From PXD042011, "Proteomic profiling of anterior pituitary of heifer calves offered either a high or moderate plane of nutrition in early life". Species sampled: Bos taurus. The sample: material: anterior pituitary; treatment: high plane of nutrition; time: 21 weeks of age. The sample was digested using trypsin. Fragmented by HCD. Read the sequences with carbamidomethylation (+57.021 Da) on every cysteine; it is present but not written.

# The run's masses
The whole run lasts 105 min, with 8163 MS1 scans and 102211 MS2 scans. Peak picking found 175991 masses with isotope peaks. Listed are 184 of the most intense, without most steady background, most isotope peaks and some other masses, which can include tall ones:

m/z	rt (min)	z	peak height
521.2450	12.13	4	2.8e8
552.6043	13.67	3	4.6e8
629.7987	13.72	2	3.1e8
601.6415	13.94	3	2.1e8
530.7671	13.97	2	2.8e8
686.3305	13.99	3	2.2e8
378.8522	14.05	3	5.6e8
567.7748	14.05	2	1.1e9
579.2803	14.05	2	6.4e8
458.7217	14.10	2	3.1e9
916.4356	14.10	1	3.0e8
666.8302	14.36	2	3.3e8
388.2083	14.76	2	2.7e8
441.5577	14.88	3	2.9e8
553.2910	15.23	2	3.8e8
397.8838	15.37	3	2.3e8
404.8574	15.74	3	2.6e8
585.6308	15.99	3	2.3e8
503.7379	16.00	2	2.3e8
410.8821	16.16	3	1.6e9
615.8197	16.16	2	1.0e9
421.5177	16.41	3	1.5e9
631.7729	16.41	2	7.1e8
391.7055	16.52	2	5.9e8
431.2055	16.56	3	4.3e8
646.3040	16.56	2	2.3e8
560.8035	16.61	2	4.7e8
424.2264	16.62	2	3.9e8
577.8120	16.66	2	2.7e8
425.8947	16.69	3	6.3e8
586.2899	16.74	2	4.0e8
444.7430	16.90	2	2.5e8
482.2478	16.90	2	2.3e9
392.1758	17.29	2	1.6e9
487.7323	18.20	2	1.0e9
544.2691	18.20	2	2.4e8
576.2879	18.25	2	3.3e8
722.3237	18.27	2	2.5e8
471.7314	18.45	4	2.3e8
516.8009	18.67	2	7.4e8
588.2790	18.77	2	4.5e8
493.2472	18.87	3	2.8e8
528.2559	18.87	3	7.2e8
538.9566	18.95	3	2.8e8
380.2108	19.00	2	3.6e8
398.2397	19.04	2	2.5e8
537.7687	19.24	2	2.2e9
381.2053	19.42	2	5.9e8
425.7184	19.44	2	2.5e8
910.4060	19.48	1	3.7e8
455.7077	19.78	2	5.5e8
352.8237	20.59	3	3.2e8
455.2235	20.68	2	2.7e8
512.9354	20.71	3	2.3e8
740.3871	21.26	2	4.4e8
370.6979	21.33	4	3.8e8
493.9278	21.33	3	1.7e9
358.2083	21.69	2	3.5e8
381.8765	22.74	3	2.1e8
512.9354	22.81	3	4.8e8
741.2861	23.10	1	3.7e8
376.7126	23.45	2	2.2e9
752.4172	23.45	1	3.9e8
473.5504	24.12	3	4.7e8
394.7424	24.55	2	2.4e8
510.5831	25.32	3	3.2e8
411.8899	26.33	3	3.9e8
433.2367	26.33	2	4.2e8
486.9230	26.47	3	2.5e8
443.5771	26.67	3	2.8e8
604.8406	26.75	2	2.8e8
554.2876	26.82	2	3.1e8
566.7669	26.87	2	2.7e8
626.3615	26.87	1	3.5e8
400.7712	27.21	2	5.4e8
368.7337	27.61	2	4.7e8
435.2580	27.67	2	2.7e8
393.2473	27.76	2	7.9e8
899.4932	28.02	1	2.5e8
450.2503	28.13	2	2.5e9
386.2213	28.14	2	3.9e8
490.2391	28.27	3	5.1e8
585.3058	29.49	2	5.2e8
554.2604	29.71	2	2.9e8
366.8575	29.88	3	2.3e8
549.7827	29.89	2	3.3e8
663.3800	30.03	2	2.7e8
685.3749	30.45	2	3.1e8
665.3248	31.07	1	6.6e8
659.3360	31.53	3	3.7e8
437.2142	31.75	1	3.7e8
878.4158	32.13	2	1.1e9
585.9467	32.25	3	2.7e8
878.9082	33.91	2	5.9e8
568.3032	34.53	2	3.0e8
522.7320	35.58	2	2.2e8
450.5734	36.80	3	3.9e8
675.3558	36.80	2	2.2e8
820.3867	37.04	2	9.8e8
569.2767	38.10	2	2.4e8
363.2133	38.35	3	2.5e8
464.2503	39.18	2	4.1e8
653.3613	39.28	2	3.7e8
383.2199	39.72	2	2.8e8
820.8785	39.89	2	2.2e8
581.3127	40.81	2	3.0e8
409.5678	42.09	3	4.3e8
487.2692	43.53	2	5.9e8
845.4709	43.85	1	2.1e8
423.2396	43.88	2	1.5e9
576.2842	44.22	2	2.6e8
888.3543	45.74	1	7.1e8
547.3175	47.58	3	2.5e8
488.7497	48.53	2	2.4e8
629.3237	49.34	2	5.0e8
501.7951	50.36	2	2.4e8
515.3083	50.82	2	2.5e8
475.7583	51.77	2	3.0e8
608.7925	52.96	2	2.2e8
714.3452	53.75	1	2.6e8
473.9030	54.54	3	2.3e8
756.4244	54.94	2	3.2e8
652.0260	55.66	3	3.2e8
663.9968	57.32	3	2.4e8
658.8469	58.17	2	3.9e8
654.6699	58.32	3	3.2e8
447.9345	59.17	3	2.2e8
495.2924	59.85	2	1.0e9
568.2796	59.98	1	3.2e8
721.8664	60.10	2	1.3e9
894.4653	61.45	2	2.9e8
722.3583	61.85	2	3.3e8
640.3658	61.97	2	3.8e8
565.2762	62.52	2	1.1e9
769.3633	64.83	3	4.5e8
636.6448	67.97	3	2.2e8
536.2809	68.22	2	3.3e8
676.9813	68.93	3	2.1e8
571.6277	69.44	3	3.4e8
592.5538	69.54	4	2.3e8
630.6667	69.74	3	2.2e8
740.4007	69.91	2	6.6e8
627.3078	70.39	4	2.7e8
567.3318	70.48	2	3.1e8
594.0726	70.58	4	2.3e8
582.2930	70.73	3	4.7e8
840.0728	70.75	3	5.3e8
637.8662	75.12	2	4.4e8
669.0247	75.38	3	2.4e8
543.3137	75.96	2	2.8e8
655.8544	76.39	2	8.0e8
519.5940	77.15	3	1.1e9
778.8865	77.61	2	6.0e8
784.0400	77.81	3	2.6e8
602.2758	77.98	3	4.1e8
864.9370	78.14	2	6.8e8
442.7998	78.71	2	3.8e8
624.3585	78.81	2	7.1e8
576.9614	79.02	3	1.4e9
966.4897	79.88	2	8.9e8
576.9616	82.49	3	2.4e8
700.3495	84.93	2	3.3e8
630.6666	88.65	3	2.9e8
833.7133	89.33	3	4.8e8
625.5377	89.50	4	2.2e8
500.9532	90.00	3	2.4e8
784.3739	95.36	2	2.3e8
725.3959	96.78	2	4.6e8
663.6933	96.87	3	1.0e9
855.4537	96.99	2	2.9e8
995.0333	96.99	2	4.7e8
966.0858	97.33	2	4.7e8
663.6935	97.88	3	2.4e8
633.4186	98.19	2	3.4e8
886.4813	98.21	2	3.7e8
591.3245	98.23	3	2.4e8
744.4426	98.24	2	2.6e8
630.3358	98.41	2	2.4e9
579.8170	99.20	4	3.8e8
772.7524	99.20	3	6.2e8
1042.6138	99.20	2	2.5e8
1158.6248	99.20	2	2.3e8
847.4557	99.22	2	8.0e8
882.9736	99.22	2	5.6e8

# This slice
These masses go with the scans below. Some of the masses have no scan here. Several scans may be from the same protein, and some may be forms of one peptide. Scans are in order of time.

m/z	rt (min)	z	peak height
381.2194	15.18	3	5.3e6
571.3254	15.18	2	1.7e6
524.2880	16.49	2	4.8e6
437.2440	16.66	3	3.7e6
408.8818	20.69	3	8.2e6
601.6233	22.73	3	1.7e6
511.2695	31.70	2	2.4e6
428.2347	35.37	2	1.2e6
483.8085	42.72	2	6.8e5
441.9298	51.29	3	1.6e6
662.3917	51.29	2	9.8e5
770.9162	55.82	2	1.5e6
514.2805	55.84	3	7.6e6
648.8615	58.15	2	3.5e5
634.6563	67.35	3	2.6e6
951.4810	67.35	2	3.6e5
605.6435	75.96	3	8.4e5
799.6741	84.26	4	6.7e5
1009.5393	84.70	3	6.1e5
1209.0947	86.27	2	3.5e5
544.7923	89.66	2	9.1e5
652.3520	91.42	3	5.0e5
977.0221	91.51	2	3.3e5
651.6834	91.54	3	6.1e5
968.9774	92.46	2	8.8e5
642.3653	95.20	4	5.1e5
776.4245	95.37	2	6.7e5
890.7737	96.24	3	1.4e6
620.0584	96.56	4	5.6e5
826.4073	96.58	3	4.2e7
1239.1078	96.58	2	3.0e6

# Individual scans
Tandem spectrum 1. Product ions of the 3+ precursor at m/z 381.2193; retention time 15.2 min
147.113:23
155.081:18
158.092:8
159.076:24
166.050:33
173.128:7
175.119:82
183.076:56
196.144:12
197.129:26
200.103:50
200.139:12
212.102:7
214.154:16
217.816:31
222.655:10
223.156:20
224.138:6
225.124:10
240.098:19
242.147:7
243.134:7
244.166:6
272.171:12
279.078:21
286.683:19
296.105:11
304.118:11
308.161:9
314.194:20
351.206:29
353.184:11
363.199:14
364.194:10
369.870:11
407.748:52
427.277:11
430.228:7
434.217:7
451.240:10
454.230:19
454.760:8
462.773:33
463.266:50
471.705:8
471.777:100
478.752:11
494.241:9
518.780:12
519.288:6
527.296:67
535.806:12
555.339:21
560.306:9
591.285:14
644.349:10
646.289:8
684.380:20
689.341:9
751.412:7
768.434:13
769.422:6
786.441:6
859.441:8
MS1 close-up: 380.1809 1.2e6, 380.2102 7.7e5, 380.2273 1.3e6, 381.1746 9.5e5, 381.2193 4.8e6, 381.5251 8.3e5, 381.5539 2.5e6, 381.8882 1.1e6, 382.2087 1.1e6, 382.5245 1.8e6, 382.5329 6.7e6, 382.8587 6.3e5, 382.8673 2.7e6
Candidates:
- AQQLEQIRR [0.99]
Protein: Inositol-3-phosphate synthase 1 (ISYNA1, Q2NL29)
Peak annotations: y1 at 175.119, y3²⁺ at 222.655, y4²⁺ at 286.683, y5²⁺ at 351.206, y6²⁺ at 407.748, y7²⁺ at 471.777, y8²⁺ at 535.806, b2 at 200.103, y1-NH3 at 158.092, y2-NH3 at 314.194, y3-NH3 at 427.277, y4-NH3 at 555.339, y5-NH3 at 684.380, y7-H2O²⁺ at 462.773, y7-NH3²⁺ at 463.266, y8-NH3²⁺ at 527.296, b2-NH3 at 183.076, int. QL-CO at 214.154, int. LE-H2O at 225.124, int. QL at 242.147, int. LE at 243.134

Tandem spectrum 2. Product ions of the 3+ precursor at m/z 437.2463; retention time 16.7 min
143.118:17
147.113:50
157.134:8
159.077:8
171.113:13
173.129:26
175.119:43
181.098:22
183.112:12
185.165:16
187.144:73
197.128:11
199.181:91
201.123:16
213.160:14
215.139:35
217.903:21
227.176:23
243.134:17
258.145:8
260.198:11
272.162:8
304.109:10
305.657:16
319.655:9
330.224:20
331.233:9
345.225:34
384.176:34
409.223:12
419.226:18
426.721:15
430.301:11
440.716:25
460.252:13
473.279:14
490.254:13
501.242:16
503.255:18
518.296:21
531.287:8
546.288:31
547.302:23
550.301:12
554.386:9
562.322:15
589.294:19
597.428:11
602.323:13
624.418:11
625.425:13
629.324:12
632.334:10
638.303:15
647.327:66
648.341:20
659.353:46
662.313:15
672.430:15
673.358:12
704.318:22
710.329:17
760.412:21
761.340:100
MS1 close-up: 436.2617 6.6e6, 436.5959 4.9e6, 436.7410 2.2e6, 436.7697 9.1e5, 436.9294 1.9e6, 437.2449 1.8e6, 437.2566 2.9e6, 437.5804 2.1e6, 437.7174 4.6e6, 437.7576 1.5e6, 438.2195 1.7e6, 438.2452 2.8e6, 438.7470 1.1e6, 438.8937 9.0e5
Candidates:
- NRETHEIVALK [0.90]
Protein: Cyclin-dependent kinase 5 (CDK5, Q02399)
Peak annotations: y1 at 147.113, y2 at 260.198, y3 at 331.233, y4 at 430.301, y6 at 672.430, b4 at 501.242, b5 at 638.303, b5²⁺ at 319.655, b6²⁺ at 384.176, b7²⁺ at 440.716, b8²⁺ at 490.254
Likely co-fragmented peptide: IGDEDIGR, 2+, precursor 437.72. Ions: b2 at 171.113, y1 at 175.119, y3 at 345.225, y4 at 460.252, y5 at 589.294, y6 at 704.318, y7 at 761.340

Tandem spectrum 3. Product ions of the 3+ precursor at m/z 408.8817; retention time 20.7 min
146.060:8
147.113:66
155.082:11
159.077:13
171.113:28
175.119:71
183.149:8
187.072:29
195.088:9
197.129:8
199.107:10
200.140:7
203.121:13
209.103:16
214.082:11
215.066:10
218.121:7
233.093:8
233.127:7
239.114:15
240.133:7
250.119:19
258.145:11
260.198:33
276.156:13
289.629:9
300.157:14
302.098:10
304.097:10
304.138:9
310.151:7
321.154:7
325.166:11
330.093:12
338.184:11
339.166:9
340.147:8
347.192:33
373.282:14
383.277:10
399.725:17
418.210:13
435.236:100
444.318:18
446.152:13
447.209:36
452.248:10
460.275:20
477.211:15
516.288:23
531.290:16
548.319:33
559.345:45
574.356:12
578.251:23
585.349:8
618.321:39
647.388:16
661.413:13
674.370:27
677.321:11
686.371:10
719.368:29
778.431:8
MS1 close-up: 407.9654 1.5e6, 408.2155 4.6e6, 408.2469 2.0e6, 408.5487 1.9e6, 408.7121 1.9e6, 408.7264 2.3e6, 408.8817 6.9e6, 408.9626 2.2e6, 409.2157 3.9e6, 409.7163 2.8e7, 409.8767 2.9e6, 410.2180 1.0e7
Candidates:
- THAHMVIPYR [0.99]
Protein: Amyloid-beta A4 protein (APP, A0A3Q1LUG2)
Peak annotations: y1 at 175.119, y2 at 338.184, y3 at 435.236, y3²⁺ at 218.121, y4 at 548.319, y5 at 647.388, y6 at 778.431, b2 at 239.114, b3 at 310.151, b4 at 447.209, b5 at 578.251, b5²⁺ at 289.629, b6 at 677.321, b6²⁺ at 339.166, y2-NH3 at 321.154, y3-NH3 at 418.210, y4-NH3 at 531.290, int. AHM at 340.147

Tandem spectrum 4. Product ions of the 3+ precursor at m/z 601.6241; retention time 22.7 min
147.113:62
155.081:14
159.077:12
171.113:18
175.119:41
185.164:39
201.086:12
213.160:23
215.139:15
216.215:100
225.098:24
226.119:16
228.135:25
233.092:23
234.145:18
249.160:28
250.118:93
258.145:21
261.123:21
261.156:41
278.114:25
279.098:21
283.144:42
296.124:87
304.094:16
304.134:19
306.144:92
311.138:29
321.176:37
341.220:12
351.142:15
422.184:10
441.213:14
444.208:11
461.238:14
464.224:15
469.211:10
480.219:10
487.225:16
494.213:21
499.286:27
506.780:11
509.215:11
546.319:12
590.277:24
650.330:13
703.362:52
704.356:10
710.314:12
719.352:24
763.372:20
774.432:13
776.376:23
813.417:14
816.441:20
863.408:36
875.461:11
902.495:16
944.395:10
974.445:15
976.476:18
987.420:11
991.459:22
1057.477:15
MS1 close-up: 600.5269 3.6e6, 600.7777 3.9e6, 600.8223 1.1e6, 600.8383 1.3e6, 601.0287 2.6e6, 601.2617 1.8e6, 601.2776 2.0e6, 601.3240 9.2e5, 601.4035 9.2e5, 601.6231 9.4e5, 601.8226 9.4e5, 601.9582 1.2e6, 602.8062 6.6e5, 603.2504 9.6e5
Candidates:
- NYGKEEEHILEAENK [0.99]
Protein: B-cell receptor-associated protein 29 (BCAP29, Q32KL9)
Peak annotations: y1 at 147.113, y2 at 261.156, y4 at 461.238, y5 at 590.277, y6 at 703.362, y7 at 816.441, y13²⁺ at 763.372, b2 at 278.114, b8 at 987.420, b8²⁺ at 494.213, y4-NH3 at 444.208, a2 at 250.118

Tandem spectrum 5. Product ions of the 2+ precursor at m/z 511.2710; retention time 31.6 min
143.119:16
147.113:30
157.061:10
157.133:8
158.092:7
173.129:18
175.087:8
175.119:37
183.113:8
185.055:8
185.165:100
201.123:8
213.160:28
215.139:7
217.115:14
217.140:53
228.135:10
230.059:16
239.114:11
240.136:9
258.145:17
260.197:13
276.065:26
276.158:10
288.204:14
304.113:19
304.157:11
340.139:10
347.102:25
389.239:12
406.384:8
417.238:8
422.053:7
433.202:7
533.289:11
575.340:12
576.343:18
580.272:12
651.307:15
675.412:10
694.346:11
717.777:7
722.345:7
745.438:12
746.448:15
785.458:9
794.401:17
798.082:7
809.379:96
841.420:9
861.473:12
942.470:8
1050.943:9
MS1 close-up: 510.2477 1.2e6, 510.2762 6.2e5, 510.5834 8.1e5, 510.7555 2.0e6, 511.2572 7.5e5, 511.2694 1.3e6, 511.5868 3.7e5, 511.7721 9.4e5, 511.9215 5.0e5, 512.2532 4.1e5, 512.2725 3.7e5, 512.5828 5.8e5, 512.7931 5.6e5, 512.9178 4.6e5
Candidates:
- VISAAFEER [0.99]
Protein: Vacuolar protein sorting-associated protein 33A (VPS33A, A0A3Q1MEL9)
Peak annotations: y1 at 175.119, y2 at 304.157, y3 at 433.202, y4 at 580.272, y5 at 651.307, y6 at 722.345, y7 at 809.379, b2 at 213.160, y1-NH3 at 158.092, a2 at 185.165

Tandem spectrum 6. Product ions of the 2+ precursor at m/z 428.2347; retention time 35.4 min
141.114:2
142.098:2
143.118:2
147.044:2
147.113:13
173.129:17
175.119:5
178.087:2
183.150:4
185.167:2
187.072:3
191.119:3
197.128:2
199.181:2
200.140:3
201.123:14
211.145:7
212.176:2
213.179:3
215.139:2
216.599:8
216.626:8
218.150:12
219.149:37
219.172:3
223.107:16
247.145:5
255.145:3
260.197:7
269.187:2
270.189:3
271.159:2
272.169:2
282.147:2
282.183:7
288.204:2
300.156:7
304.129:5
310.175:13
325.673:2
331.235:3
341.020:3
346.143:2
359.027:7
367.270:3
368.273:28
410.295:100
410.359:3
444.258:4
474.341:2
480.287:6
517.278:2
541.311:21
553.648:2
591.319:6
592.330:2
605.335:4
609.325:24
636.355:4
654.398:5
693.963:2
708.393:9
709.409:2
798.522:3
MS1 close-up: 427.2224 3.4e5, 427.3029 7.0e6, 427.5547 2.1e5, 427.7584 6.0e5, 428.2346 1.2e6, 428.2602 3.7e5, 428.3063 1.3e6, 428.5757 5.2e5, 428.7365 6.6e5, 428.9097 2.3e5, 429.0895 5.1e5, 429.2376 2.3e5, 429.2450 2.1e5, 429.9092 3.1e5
Candidates:
- FVEGLYK [0.98]
Protein: Transthyretin (TTR, O46375)
Peak annotations: y1 at 147.113, y2 at 310.175, y4 at 480.287, y5 at 609.325, y6 at 708.393, b2 at 247.145, y5-H2O at 591.319, a2 at 219.149, int. EGL-H2O at 282.147, int. EGL at 300.156

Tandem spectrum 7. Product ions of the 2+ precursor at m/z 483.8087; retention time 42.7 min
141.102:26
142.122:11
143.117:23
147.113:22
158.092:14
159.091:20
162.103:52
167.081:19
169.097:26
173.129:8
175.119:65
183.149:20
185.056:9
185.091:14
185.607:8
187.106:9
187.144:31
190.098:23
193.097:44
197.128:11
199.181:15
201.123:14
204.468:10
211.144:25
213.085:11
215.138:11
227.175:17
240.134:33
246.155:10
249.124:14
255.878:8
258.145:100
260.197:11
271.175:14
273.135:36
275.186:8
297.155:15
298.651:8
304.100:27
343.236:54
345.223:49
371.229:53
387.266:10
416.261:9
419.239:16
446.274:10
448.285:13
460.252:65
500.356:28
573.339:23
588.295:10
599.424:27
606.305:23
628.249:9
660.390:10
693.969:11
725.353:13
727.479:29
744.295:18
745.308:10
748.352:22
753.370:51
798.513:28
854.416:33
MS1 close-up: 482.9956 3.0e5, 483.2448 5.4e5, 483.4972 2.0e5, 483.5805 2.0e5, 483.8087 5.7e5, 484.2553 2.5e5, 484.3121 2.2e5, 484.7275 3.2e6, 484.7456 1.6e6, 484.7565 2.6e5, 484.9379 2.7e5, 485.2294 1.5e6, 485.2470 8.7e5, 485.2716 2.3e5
Candidates:
- APAQVIVLR [0.99]
Protein: Transmembrane protein 201 (TMEM201, Q32PF0)
Peak annotations: y1 at 175.119, y3 at 387.266, y4 at 500.356, y5 at 599.424, y6 at 727.479, y7 at 798.513, y8²⁺ at 448.285, b2 at 169.097, b3 at 240.134, y1-NH3 at 158.092, y2-NH3 at 271.175, a2 at 141.102, int. PAQ at 297.155

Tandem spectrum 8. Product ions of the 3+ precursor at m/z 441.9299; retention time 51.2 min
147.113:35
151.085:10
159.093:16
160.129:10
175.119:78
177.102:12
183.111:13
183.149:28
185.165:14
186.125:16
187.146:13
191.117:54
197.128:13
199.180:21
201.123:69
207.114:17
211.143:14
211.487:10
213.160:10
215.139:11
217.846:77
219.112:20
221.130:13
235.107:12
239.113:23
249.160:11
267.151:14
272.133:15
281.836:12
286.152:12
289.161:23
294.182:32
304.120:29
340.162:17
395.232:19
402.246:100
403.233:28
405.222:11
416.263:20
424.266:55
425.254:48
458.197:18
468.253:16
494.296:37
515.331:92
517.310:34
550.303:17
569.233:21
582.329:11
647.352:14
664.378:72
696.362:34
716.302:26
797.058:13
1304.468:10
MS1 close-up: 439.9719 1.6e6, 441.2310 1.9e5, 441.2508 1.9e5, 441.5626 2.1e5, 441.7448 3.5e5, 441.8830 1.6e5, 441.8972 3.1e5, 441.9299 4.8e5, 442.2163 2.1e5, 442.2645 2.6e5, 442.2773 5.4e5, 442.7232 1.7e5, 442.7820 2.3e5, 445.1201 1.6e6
Candidates:
- DLKPQNLLINR [0.95]
Protein: Cyclin-dependent kinase 5 (CDK5, Q02399)
Peak annotations: y1 at 175.119, y2 at 289.161, y3 at 402.246, y4 at 515.331, b5 at 582.329, b6 at 696.362, b7²⁺ at 405.222, y2-NH3 at 272.133, a2 at 201.123, int. PQN at 340.162, int. KPQN at 468.253
Likely co-fragmented peptide: THSDQFLVTFK, 3+, precursor 441.56. Ions: y1 at 147.113, b2 at 239.113, y2 at 294.182, y3 at 395.232, y4 at 494.296, b5 at 569.233, b6 at 716.302

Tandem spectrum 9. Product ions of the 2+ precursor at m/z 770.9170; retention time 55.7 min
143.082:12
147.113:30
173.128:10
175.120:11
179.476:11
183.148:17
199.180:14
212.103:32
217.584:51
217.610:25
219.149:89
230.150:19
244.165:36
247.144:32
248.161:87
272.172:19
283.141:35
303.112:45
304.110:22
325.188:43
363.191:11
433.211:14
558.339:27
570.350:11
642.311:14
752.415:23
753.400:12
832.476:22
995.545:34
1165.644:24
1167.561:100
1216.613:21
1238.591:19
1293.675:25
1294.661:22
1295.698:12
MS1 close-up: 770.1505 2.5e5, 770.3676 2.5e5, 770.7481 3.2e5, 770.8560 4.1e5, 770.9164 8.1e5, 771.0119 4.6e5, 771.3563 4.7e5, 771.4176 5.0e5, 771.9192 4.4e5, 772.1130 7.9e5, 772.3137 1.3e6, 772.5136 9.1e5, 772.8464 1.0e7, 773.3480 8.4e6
Against scan 6, this peptide measures about 685.36 Da heavier. The peaks in common include scan 6's b2 and y1. Moved by the same mass: scan 6's y2 to 995.545 (y8 here), y4 to 1165.644 (y10 here).
Candidates:
- FVEGLYKVELDTK [0.99]
Protein: Transthyretin (TTR, O46375)
Peak annotations: y1 at 147.113, y2 at 248.161, y3 at 363.191, y7 at 832.476, y8 at 995.545, y10 at 1165.644, b2 at 247.144, b4 at 433.211, b11 at 1293.675, y2-H2O at 230.150, a2 at 219.149

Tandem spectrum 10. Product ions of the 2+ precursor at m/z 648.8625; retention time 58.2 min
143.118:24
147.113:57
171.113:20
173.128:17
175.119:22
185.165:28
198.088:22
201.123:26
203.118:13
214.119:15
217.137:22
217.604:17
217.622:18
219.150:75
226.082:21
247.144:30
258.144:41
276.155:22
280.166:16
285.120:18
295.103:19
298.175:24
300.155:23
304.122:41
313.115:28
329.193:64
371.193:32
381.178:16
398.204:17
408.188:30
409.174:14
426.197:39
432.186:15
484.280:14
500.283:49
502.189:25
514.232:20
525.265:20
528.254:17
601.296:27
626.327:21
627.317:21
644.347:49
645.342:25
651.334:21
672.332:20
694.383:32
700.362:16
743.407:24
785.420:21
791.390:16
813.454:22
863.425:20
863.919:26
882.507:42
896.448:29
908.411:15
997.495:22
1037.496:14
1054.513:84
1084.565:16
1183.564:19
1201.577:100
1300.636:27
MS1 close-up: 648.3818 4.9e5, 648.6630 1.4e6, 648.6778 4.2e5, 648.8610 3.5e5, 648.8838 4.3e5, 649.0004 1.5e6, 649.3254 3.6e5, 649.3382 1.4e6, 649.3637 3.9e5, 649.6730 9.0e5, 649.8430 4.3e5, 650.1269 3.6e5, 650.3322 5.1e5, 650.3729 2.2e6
Candidates:
- GLEALLAEPQQK [0.99]
Protein: Nucleolar protein 11 (NOL11, Q3MHH2)
Peak annotations: y1 at 147.113, y4 at 500.283, y6 at 700.362, y7 at 813.454, b2 at 171.113, b3 at 300.155, b4 at 371.193, b5 at 484.280, y2-NH3 at 258.144, a2 at 143.118
Likely co-fragmented peptide: VNGELLDLDPGR, 2+, precursor 649.34. Ions: y1 at 175.119, b2 at 214.119, y3 at 329.193, y6 at 672.332, y7 at 785.420, y10 at 1084.565

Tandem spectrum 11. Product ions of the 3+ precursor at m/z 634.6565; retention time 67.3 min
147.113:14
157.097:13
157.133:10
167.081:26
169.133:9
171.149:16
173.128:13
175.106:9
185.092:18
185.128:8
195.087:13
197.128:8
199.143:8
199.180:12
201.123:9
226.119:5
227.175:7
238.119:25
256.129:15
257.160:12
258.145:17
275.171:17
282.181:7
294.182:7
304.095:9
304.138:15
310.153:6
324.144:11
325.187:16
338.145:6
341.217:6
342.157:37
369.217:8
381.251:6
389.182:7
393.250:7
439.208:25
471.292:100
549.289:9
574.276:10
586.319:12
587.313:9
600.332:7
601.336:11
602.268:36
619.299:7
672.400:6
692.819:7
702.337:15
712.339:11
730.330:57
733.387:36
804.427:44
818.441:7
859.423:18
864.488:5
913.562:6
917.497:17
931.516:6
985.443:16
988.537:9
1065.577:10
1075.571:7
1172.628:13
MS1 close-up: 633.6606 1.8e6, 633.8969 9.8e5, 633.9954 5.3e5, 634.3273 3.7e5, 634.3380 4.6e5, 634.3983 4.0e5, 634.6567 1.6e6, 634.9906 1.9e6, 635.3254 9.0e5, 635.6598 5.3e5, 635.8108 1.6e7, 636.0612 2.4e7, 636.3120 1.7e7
Candidates:
- HGFPYQPSALAFDPVQK [0.99]
Protein: Syntaxin-binding protein 5 (STXBP5, E1BNK4)
Peak annotations: y1 at 147.113, y2 at 275.171, y4 at 471.292, y5 at 586.319, y6 at 733.387, y7 at 804.427, y9 at 988.537, y10 at 1075.571, y11 at 1172.628, b2 at 195.087, b3 at 342.157, b4 at 439.208, b5 at 602.268, b6 at 730.330, b9 at 985.443, y2-H2O at 257.160, y2-NH3 at 258.145, b3-H2O at 324.144, a5 at 574.276, a6 at 702.337, int. PS-CO at 157.097, int. AL-CO at 157.133, int. PS-H2O at 167.081, int. PV-CO at 169.133, int. PS at 185.092, int. AL at 185.128, int. PV at 197.128, int. QP at 226.119, int. PSA-H2O at 238.119, int. PSA at 256.129, int. PVQ at 325.187, int. PYQ at 389.182

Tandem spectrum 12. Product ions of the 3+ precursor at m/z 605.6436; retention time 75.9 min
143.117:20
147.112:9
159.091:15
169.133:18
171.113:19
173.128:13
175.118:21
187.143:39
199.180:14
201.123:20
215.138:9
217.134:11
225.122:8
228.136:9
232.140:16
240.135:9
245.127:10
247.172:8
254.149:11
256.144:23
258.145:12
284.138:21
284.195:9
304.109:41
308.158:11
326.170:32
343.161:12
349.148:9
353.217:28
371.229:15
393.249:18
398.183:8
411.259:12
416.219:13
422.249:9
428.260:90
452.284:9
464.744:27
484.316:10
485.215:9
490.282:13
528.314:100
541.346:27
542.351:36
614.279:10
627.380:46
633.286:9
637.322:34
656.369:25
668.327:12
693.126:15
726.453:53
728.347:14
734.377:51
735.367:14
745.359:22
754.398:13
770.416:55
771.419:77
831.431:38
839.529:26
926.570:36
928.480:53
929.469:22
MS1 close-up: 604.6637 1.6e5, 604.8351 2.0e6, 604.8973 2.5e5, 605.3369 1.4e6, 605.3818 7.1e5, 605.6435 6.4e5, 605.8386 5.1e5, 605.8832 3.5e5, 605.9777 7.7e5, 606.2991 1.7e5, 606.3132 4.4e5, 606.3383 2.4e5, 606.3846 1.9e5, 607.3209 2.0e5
Candidates:
- AAPWNSFLPPPPHMPR [0.90]
Protein: Survival motor neuron protein (SMN1, O18870)
Peak annotations: y1 at 175.118, y5 at 637.322, y6 at 734.377, y7 at 831.431, y7²⁺ at 416.219, y8 at 928.480, y8²⁺ at 464.744, b3 at 240.135, W immonium at 159.091

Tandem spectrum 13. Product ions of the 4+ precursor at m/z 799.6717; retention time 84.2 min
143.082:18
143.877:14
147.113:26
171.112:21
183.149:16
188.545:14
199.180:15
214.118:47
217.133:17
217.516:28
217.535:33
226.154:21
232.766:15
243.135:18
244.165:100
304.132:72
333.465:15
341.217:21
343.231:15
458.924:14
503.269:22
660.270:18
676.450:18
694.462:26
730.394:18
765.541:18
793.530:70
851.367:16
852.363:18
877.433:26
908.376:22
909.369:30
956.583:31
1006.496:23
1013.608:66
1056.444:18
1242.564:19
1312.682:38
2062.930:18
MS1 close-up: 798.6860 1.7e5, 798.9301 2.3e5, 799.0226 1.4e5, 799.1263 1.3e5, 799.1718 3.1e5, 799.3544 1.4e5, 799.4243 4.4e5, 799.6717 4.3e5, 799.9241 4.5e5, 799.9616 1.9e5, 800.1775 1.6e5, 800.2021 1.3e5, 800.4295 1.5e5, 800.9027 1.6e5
Candidates:
- IIRPLTVYGLEDAPGGHGEVLFEQVCVPK picked at isotope +2 [0.85]
Protein: Acyl-CoA dehydrogenase family member 10 (LOC511425, A0AAA9TJ26)
Peak annotations: y1 at 147.113, y2 at 244.165, y3 at 343.231, y4 at 503.269, y6 at 730.394, y8 at 1006.496, b6 at 694.462, b7 at 793.530, b8 at 956.583, b9 at 1013.608, y2-H2O at 226.154, b6-H2O at 676.450, a2 at 199.180, int. GL at 171.112, int. LE at 243.135

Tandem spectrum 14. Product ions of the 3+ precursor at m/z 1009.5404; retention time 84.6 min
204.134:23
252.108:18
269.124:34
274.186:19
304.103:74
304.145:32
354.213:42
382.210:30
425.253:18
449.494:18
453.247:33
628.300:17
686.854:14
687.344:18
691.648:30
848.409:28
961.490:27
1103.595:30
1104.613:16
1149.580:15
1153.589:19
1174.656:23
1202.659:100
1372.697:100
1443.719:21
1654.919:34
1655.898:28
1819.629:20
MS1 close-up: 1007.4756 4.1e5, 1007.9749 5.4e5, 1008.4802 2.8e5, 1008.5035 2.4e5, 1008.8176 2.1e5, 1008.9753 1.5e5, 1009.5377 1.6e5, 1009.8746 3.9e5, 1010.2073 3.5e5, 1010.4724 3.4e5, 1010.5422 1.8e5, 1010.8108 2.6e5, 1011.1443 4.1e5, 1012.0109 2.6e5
Candidates:
- RLFPVQFSGAVPGGGIAPGASVLTESGQAAGK [0.60]
Protein: Iron-sulfur cluster assembly factor IBA57, mitochondrial (IBA57, E1BC94), if the peptide is right
Peak annotations: y2 at 204.134, y9 at 848.409, y10 at 961.490, y15 at 1372.697, y15²⁺ at 686.854, y16 at 1443.719, b10 at 1103.595, b11 at 1202.659, b17 at 1654.919, int. PGGG at 269.124, int. PGGGI at 382.210, int. PGGGIA at 453.247

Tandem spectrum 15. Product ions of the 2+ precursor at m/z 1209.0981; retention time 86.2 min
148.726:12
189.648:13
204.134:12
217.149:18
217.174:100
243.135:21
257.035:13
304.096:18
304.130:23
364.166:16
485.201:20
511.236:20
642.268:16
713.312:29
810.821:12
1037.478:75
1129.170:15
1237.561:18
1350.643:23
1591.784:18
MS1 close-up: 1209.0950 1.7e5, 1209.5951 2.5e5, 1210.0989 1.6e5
Candidates:
- LEVPTDGNAGLLAEPQVAMFCGK [0.90]
Protein: Amyloid-beta A4 protein (APP, A0A3Q1LUG2)
Peak annotations: y2 at 204.134, y3 at 364.166, y4 at 511.236, y5 at 642.268, y6 at 713.312, y9 at 1037.478, y11 at 1237.561, y12 at 1350.643, y15 at 1591.784, b2 at 243.135

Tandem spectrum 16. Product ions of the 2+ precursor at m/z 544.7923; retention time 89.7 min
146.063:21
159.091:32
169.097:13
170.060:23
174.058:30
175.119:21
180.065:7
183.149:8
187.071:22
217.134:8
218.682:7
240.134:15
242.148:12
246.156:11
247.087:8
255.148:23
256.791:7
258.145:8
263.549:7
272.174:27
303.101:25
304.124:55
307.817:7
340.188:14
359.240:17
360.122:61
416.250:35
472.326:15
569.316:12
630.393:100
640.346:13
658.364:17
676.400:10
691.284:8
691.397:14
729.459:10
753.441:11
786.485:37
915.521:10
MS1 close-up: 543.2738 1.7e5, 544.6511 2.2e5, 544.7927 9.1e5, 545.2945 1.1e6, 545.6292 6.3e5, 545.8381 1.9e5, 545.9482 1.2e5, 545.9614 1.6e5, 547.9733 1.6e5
Candidates:
- [Acetyl]-MEGVSALLAR [0.99]
Protein: Transmembrane protein 201 (TMEM201, Q32PF0)
Peak annotations: y1 at 175.119, y2 at 246.156, y3 at 359.240, y4 at 472.326, y6 at 630.393, y7 at 729.459, y8 at 786.485, y9 at 915.521, b1 at 174.058, b2 at 303.101, b3 at 360.122, a1 at 146.063, int. EG at 187.071, int. VSA-H2O at 240.134, int. VSA at 258.145

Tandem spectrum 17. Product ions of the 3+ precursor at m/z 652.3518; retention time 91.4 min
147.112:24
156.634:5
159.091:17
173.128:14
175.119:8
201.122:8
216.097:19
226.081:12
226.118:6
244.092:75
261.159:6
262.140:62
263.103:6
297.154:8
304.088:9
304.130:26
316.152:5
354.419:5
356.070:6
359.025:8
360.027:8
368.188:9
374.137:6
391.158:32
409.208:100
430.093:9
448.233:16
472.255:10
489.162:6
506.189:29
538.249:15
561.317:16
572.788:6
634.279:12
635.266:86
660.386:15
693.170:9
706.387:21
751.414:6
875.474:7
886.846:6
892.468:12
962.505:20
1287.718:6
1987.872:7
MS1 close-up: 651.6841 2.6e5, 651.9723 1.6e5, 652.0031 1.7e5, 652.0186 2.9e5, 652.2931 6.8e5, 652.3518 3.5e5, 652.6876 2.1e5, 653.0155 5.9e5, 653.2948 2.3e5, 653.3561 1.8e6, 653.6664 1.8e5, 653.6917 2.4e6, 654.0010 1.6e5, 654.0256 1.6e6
Candidates:
- APAQPLQWVSSQVLLCR picked at isotope +2 [0.99]
Protein: Transmembrane protein 201 (TMEM201, Q32PF0)
Peak annotations: y1 at 175.119, y3 at 448.233, y4 at 561.317, y5 at 660.386, y7 at 875.474, y8 at 962.505, b4 at 368.188, b7 at 706.387, b8 at 892.468, W immonium at 159.091

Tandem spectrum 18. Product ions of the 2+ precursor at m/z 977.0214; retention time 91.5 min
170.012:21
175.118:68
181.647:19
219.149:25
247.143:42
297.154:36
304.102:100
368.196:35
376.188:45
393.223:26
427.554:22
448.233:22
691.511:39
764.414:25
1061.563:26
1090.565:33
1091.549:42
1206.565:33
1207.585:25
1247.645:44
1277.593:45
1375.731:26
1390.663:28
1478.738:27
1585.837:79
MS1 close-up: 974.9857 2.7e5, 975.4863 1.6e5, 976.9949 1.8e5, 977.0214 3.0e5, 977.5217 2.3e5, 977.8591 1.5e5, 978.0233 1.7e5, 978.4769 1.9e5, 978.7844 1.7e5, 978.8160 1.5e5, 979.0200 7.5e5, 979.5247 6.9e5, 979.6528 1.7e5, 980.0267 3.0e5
Candidates:
- APAQPLQWVSSQVLLCR [0.90]
Protein: Transmembrane protein 201 (TMEM201, Q32PF0)
Peak annotations: y1 at 175.118, y3 at 448.233, y9 at 1061.563, y10 at 1247.645, y11 at 1375.731, y13 at 1585.837, b4 at 368.196, int. PAQ at 297.154

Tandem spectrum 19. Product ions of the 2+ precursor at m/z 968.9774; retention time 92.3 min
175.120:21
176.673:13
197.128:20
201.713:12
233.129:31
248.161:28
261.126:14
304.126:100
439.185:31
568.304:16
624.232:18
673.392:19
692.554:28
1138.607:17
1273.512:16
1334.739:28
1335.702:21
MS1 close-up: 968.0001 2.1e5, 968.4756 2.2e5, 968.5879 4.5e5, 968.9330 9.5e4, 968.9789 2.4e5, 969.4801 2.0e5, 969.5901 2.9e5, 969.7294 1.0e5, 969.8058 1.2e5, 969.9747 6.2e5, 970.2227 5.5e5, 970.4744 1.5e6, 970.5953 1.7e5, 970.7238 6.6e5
Candidates: unidentified

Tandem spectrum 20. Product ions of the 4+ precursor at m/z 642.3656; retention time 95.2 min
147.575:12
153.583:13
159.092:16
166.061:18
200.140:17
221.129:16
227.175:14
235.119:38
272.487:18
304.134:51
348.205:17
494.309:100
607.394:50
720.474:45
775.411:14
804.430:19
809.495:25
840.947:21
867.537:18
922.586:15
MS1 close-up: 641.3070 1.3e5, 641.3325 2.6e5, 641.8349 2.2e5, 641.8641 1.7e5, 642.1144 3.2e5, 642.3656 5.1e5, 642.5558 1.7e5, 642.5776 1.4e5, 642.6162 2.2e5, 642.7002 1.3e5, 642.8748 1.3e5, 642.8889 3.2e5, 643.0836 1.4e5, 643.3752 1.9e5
Candidates:
- RAALLNAVLHSAYSETFLLPHLK picked at isotope +2 [0.90]
Protein: Nucleolar protein 11 (NOL11, Q3MHH2)
Peak annotations: y4 at 494.309, y5 at 607.394, y6 at 720.474, y7 at 867.537, b8 at 809.495, b9 at 922.586, b16-NH3²⁺ at 840.947, int. LL at 227.175, int. PH at 235.119, int. LPH at 348.205

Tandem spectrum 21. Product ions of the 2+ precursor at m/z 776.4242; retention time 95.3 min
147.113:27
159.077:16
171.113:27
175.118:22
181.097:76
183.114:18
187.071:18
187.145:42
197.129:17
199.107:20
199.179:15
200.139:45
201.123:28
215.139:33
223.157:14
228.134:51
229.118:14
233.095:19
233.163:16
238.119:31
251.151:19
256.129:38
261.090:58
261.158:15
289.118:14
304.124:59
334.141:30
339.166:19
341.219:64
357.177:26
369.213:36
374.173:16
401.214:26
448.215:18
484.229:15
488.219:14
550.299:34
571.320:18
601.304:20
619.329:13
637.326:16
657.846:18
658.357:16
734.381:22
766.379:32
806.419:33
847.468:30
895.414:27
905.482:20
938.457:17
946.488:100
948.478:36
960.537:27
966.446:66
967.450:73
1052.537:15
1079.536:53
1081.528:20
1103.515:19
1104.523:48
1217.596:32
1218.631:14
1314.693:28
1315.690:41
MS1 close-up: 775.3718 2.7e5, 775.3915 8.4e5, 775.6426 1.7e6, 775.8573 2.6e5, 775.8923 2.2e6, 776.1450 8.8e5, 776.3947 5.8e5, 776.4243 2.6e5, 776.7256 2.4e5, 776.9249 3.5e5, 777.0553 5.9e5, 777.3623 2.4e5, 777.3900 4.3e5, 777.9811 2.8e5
Candidates:
- TLYDVILYGLPER [0.90]
Protein: Iron-sulfur cluster assembly factor IBA57, mitochondrial (IBA57, E1BC94)
Peak annotations: y1 at 175.118, y3 at 401.214, y5 at 571.320, y6 at 734.381, y7 at 847.468, y8 at 960.537, b2 at 215.139, b2-H2O at 197.129, a2 at 187.145

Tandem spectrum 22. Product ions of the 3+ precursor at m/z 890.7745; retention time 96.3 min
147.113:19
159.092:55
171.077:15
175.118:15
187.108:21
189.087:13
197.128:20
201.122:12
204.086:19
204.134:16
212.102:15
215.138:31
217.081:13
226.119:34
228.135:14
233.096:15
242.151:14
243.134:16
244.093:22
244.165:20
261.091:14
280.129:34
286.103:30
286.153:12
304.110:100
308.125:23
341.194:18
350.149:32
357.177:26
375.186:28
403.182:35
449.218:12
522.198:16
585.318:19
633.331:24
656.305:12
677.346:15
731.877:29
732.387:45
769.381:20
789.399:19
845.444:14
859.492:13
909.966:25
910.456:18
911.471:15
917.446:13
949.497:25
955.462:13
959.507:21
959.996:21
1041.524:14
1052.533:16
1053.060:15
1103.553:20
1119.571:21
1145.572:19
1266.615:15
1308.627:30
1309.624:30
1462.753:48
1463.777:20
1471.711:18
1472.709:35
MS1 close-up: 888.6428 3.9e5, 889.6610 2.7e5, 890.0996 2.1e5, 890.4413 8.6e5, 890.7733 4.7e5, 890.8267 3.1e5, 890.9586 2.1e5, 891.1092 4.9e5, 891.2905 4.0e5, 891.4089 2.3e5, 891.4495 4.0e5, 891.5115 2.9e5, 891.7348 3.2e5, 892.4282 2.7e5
Candidates:
- ELPQGTSGQLWYYGENLFMLHGK picked at isotope +2 [0.90]
- TSDVYWVLQDPVYEDLLSENRK picked at isotope +1 [0.10]
Another sequence also explains some of the peaks.
Protein: Nucleolar protein 11 (NOL11, Q3MHH2)
Peak annotations (first sequence): y1 at 147.113, y2 at 204.134, y3 at 341.194, y5 at 585.318, y6 at 732.387, y8 at 959.507, y10 at 1145.572, y11 at 1308.627, y12 at 1471.711, b2 at 243.134, y2-NH3 at 187.108, a2 at 215.138, int. ENL at 357.177, W immonium at 159.092, y11 M+1 at 1309.624, y12 M+1 at 1472.709

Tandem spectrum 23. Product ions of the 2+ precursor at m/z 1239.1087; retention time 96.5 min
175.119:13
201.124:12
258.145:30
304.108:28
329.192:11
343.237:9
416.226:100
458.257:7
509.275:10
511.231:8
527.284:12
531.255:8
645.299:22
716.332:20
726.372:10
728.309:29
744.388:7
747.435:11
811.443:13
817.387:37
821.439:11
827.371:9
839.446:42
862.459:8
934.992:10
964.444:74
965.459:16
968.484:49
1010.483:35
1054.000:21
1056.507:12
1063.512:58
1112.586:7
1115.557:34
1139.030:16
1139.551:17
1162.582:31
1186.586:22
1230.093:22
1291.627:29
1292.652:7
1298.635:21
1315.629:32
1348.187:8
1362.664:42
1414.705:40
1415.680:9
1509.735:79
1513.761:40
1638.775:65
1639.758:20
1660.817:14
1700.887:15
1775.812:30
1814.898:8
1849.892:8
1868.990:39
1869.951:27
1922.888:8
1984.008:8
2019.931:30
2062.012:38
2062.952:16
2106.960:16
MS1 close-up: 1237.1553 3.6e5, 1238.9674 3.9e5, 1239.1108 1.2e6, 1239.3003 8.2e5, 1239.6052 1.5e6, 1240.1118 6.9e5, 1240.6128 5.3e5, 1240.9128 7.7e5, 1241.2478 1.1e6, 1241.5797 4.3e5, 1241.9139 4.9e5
Candidates:
- SLGISPFHEFAEVVFTANDSGPR [0.99]
Protein: Transthyretin (TTR, O46375)
Peak annotations: y1 at 175.119, y3 at 329.192, y4 at 416.226, y5 at 531.255, y6 at 645.299, y7 at 716.332, y8 at 817.387, y9 at 964.444, y10 at 1063.512, y11 at 1162.582, y12 at 1291.627, y13 at 1362.664, y14 at 1509.735, y15 at 1638.775, y16 at 1775.812, y17 at 1922.888, y18 at 2019.931, y18²⁺ at 1010.483, y19 at 2106.960, y19²⁺ at 1054.000, y21²⁺ at 1139.030, b2 at 201.124, b3 at 258.145, b5 at 458.257, b8 at 839.446, b9 at 968.484, b10 at 1115.557, b11 at 1186.586, b12 at 1315.629, b13 at 1414.705, b14 at 1513.761, b15 at 1660.817, b19 at 2062.012, b8-H2O at 821.439, b17-H2O at 1814.898, b18-NH3²⁺ at 965.459, a8 at 811.443, precursor-H2O²⁺ at 1230.093, int. PFHE at 511.231
Likely co-fragmented peptide: GSITSVQAIYVPADDLTDPAPATTFAHLDATTVLSR, 3+, precursor 1238.97. Ions: b8 at 744.388, y7 at 747.435, y8 at 862.459, y16 at 1700.887, y18 at 1868.990, y19 at 1984.008

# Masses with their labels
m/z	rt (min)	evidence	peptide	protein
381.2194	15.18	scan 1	AQQLEQIRR	ISYNA1
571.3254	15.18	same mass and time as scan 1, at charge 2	AQQLEQIRR	ISYNA1
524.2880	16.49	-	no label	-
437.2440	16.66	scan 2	NRETHEIVALK	CDK5
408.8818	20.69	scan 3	THAHMVIPYR	APP
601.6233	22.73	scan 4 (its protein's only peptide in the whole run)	NYGKEEEHILEAENK	BCAP29 (rests on one peptide)
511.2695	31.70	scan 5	VISAAFEER	VPS33A
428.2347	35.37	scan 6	FVEGLYK	TTR
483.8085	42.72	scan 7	APAQVIVLR	TMEM201
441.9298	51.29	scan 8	DLKPQNLLINR	CDK5
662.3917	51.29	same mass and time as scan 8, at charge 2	DLKPQNLLINR	CDK5
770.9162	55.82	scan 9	FVEGLYKVELDTK	TTR
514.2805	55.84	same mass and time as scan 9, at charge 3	FVEGLYKVELDTK	TTR
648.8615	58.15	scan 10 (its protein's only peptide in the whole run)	GLEALLAEPQQK	NOL11 (rests on one peptide)
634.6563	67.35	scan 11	HGFPYQPSALAFDPVQK	STXBP5
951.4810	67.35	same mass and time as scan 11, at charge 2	HGFPYQPSALAFDPVQK	STXBP5
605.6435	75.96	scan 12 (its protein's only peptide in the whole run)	AAPWNSFLPPPPHMPR	SMN1 (rests on one peptide)
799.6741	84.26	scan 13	IIRPLTVYGLEDAPGGHGEVLFEQVCVPK picked at isotope +2	Acyl-CoA dehydrogenase family member 10 (A0AAA9TJ26)
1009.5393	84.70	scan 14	RLFPVQFSGAVPGGGIAPGASVLTESGQAAGK (uncertain)	IBA57, if the peptide is right
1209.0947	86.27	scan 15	LEVPTDGNAGLLAEPQVAMFCGK	APP
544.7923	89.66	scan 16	[Acetyl]-MEGVSALLAR	TMEM201
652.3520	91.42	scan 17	APAQPLQWVSSQVLLCR picked at isotope +2	TMEM201
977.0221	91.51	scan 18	APAQPLQWVSSQVLLCR	TMEM201
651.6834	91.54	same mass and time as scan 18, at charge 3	APAQPLQWVSSQVLLCR	TMEM201
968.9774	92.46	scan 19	no label	-
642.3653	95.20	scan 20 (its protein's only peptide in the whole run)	RAALLNAVLHSAYSETFLLPHLK picked at isotope +2	NOL11 (rests on one peptide)
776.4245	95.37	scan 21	TLYDVILYGLPER	IBA57
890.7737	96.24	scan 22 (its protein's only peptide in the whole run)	ELPQGTSGQLWYYGENLFMLHGK picked at isotope +2	NOL11 (rests on one peptide)
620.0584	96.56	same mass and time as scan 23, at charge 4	SLGISPFHEFAEVVFTANDSGPR	TTR
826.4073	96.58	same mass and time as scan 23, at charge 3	SLGISPFHEFAEVVFTANDSGPR	TTR
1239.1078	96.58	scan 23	SLGISPFHEFAEVVFTANDSGPR	TTR

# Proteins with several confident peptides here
- Scans 2 and 8: 2 peptides of Cyclin-dependent kinase 5 (CDK5, Q02399). These scans cover residues 23-33 and 126-136 of its 292 residues.
- Scans 3 and 15: 2 peptides of Amyloid-beta A4 protein (APP, A0A3Q1LUG2). These scans cover residues 18-40 and 107-116 of its 770 residues.
- Scans 6, 9 and 23: 3 peptides of Transthyretin (TTR, O46375). These scans cover residues 84-96 and 101-123 of its 147 residues.
- Scans 7, 16, 17 and 18: 3 peptides of Transmembrane protein 201 (TMEM201, Q32PF0). These scans cover residues 1-10, 106-122 and 211-219 of its 393 residues.
- Scans 10, 20 and 22: 3 peptides of Nucleolar protein 11 (NOL11, Q3MHH2). These scans cover residues 131-142, 302-324 and 583-605 of its 718 residues.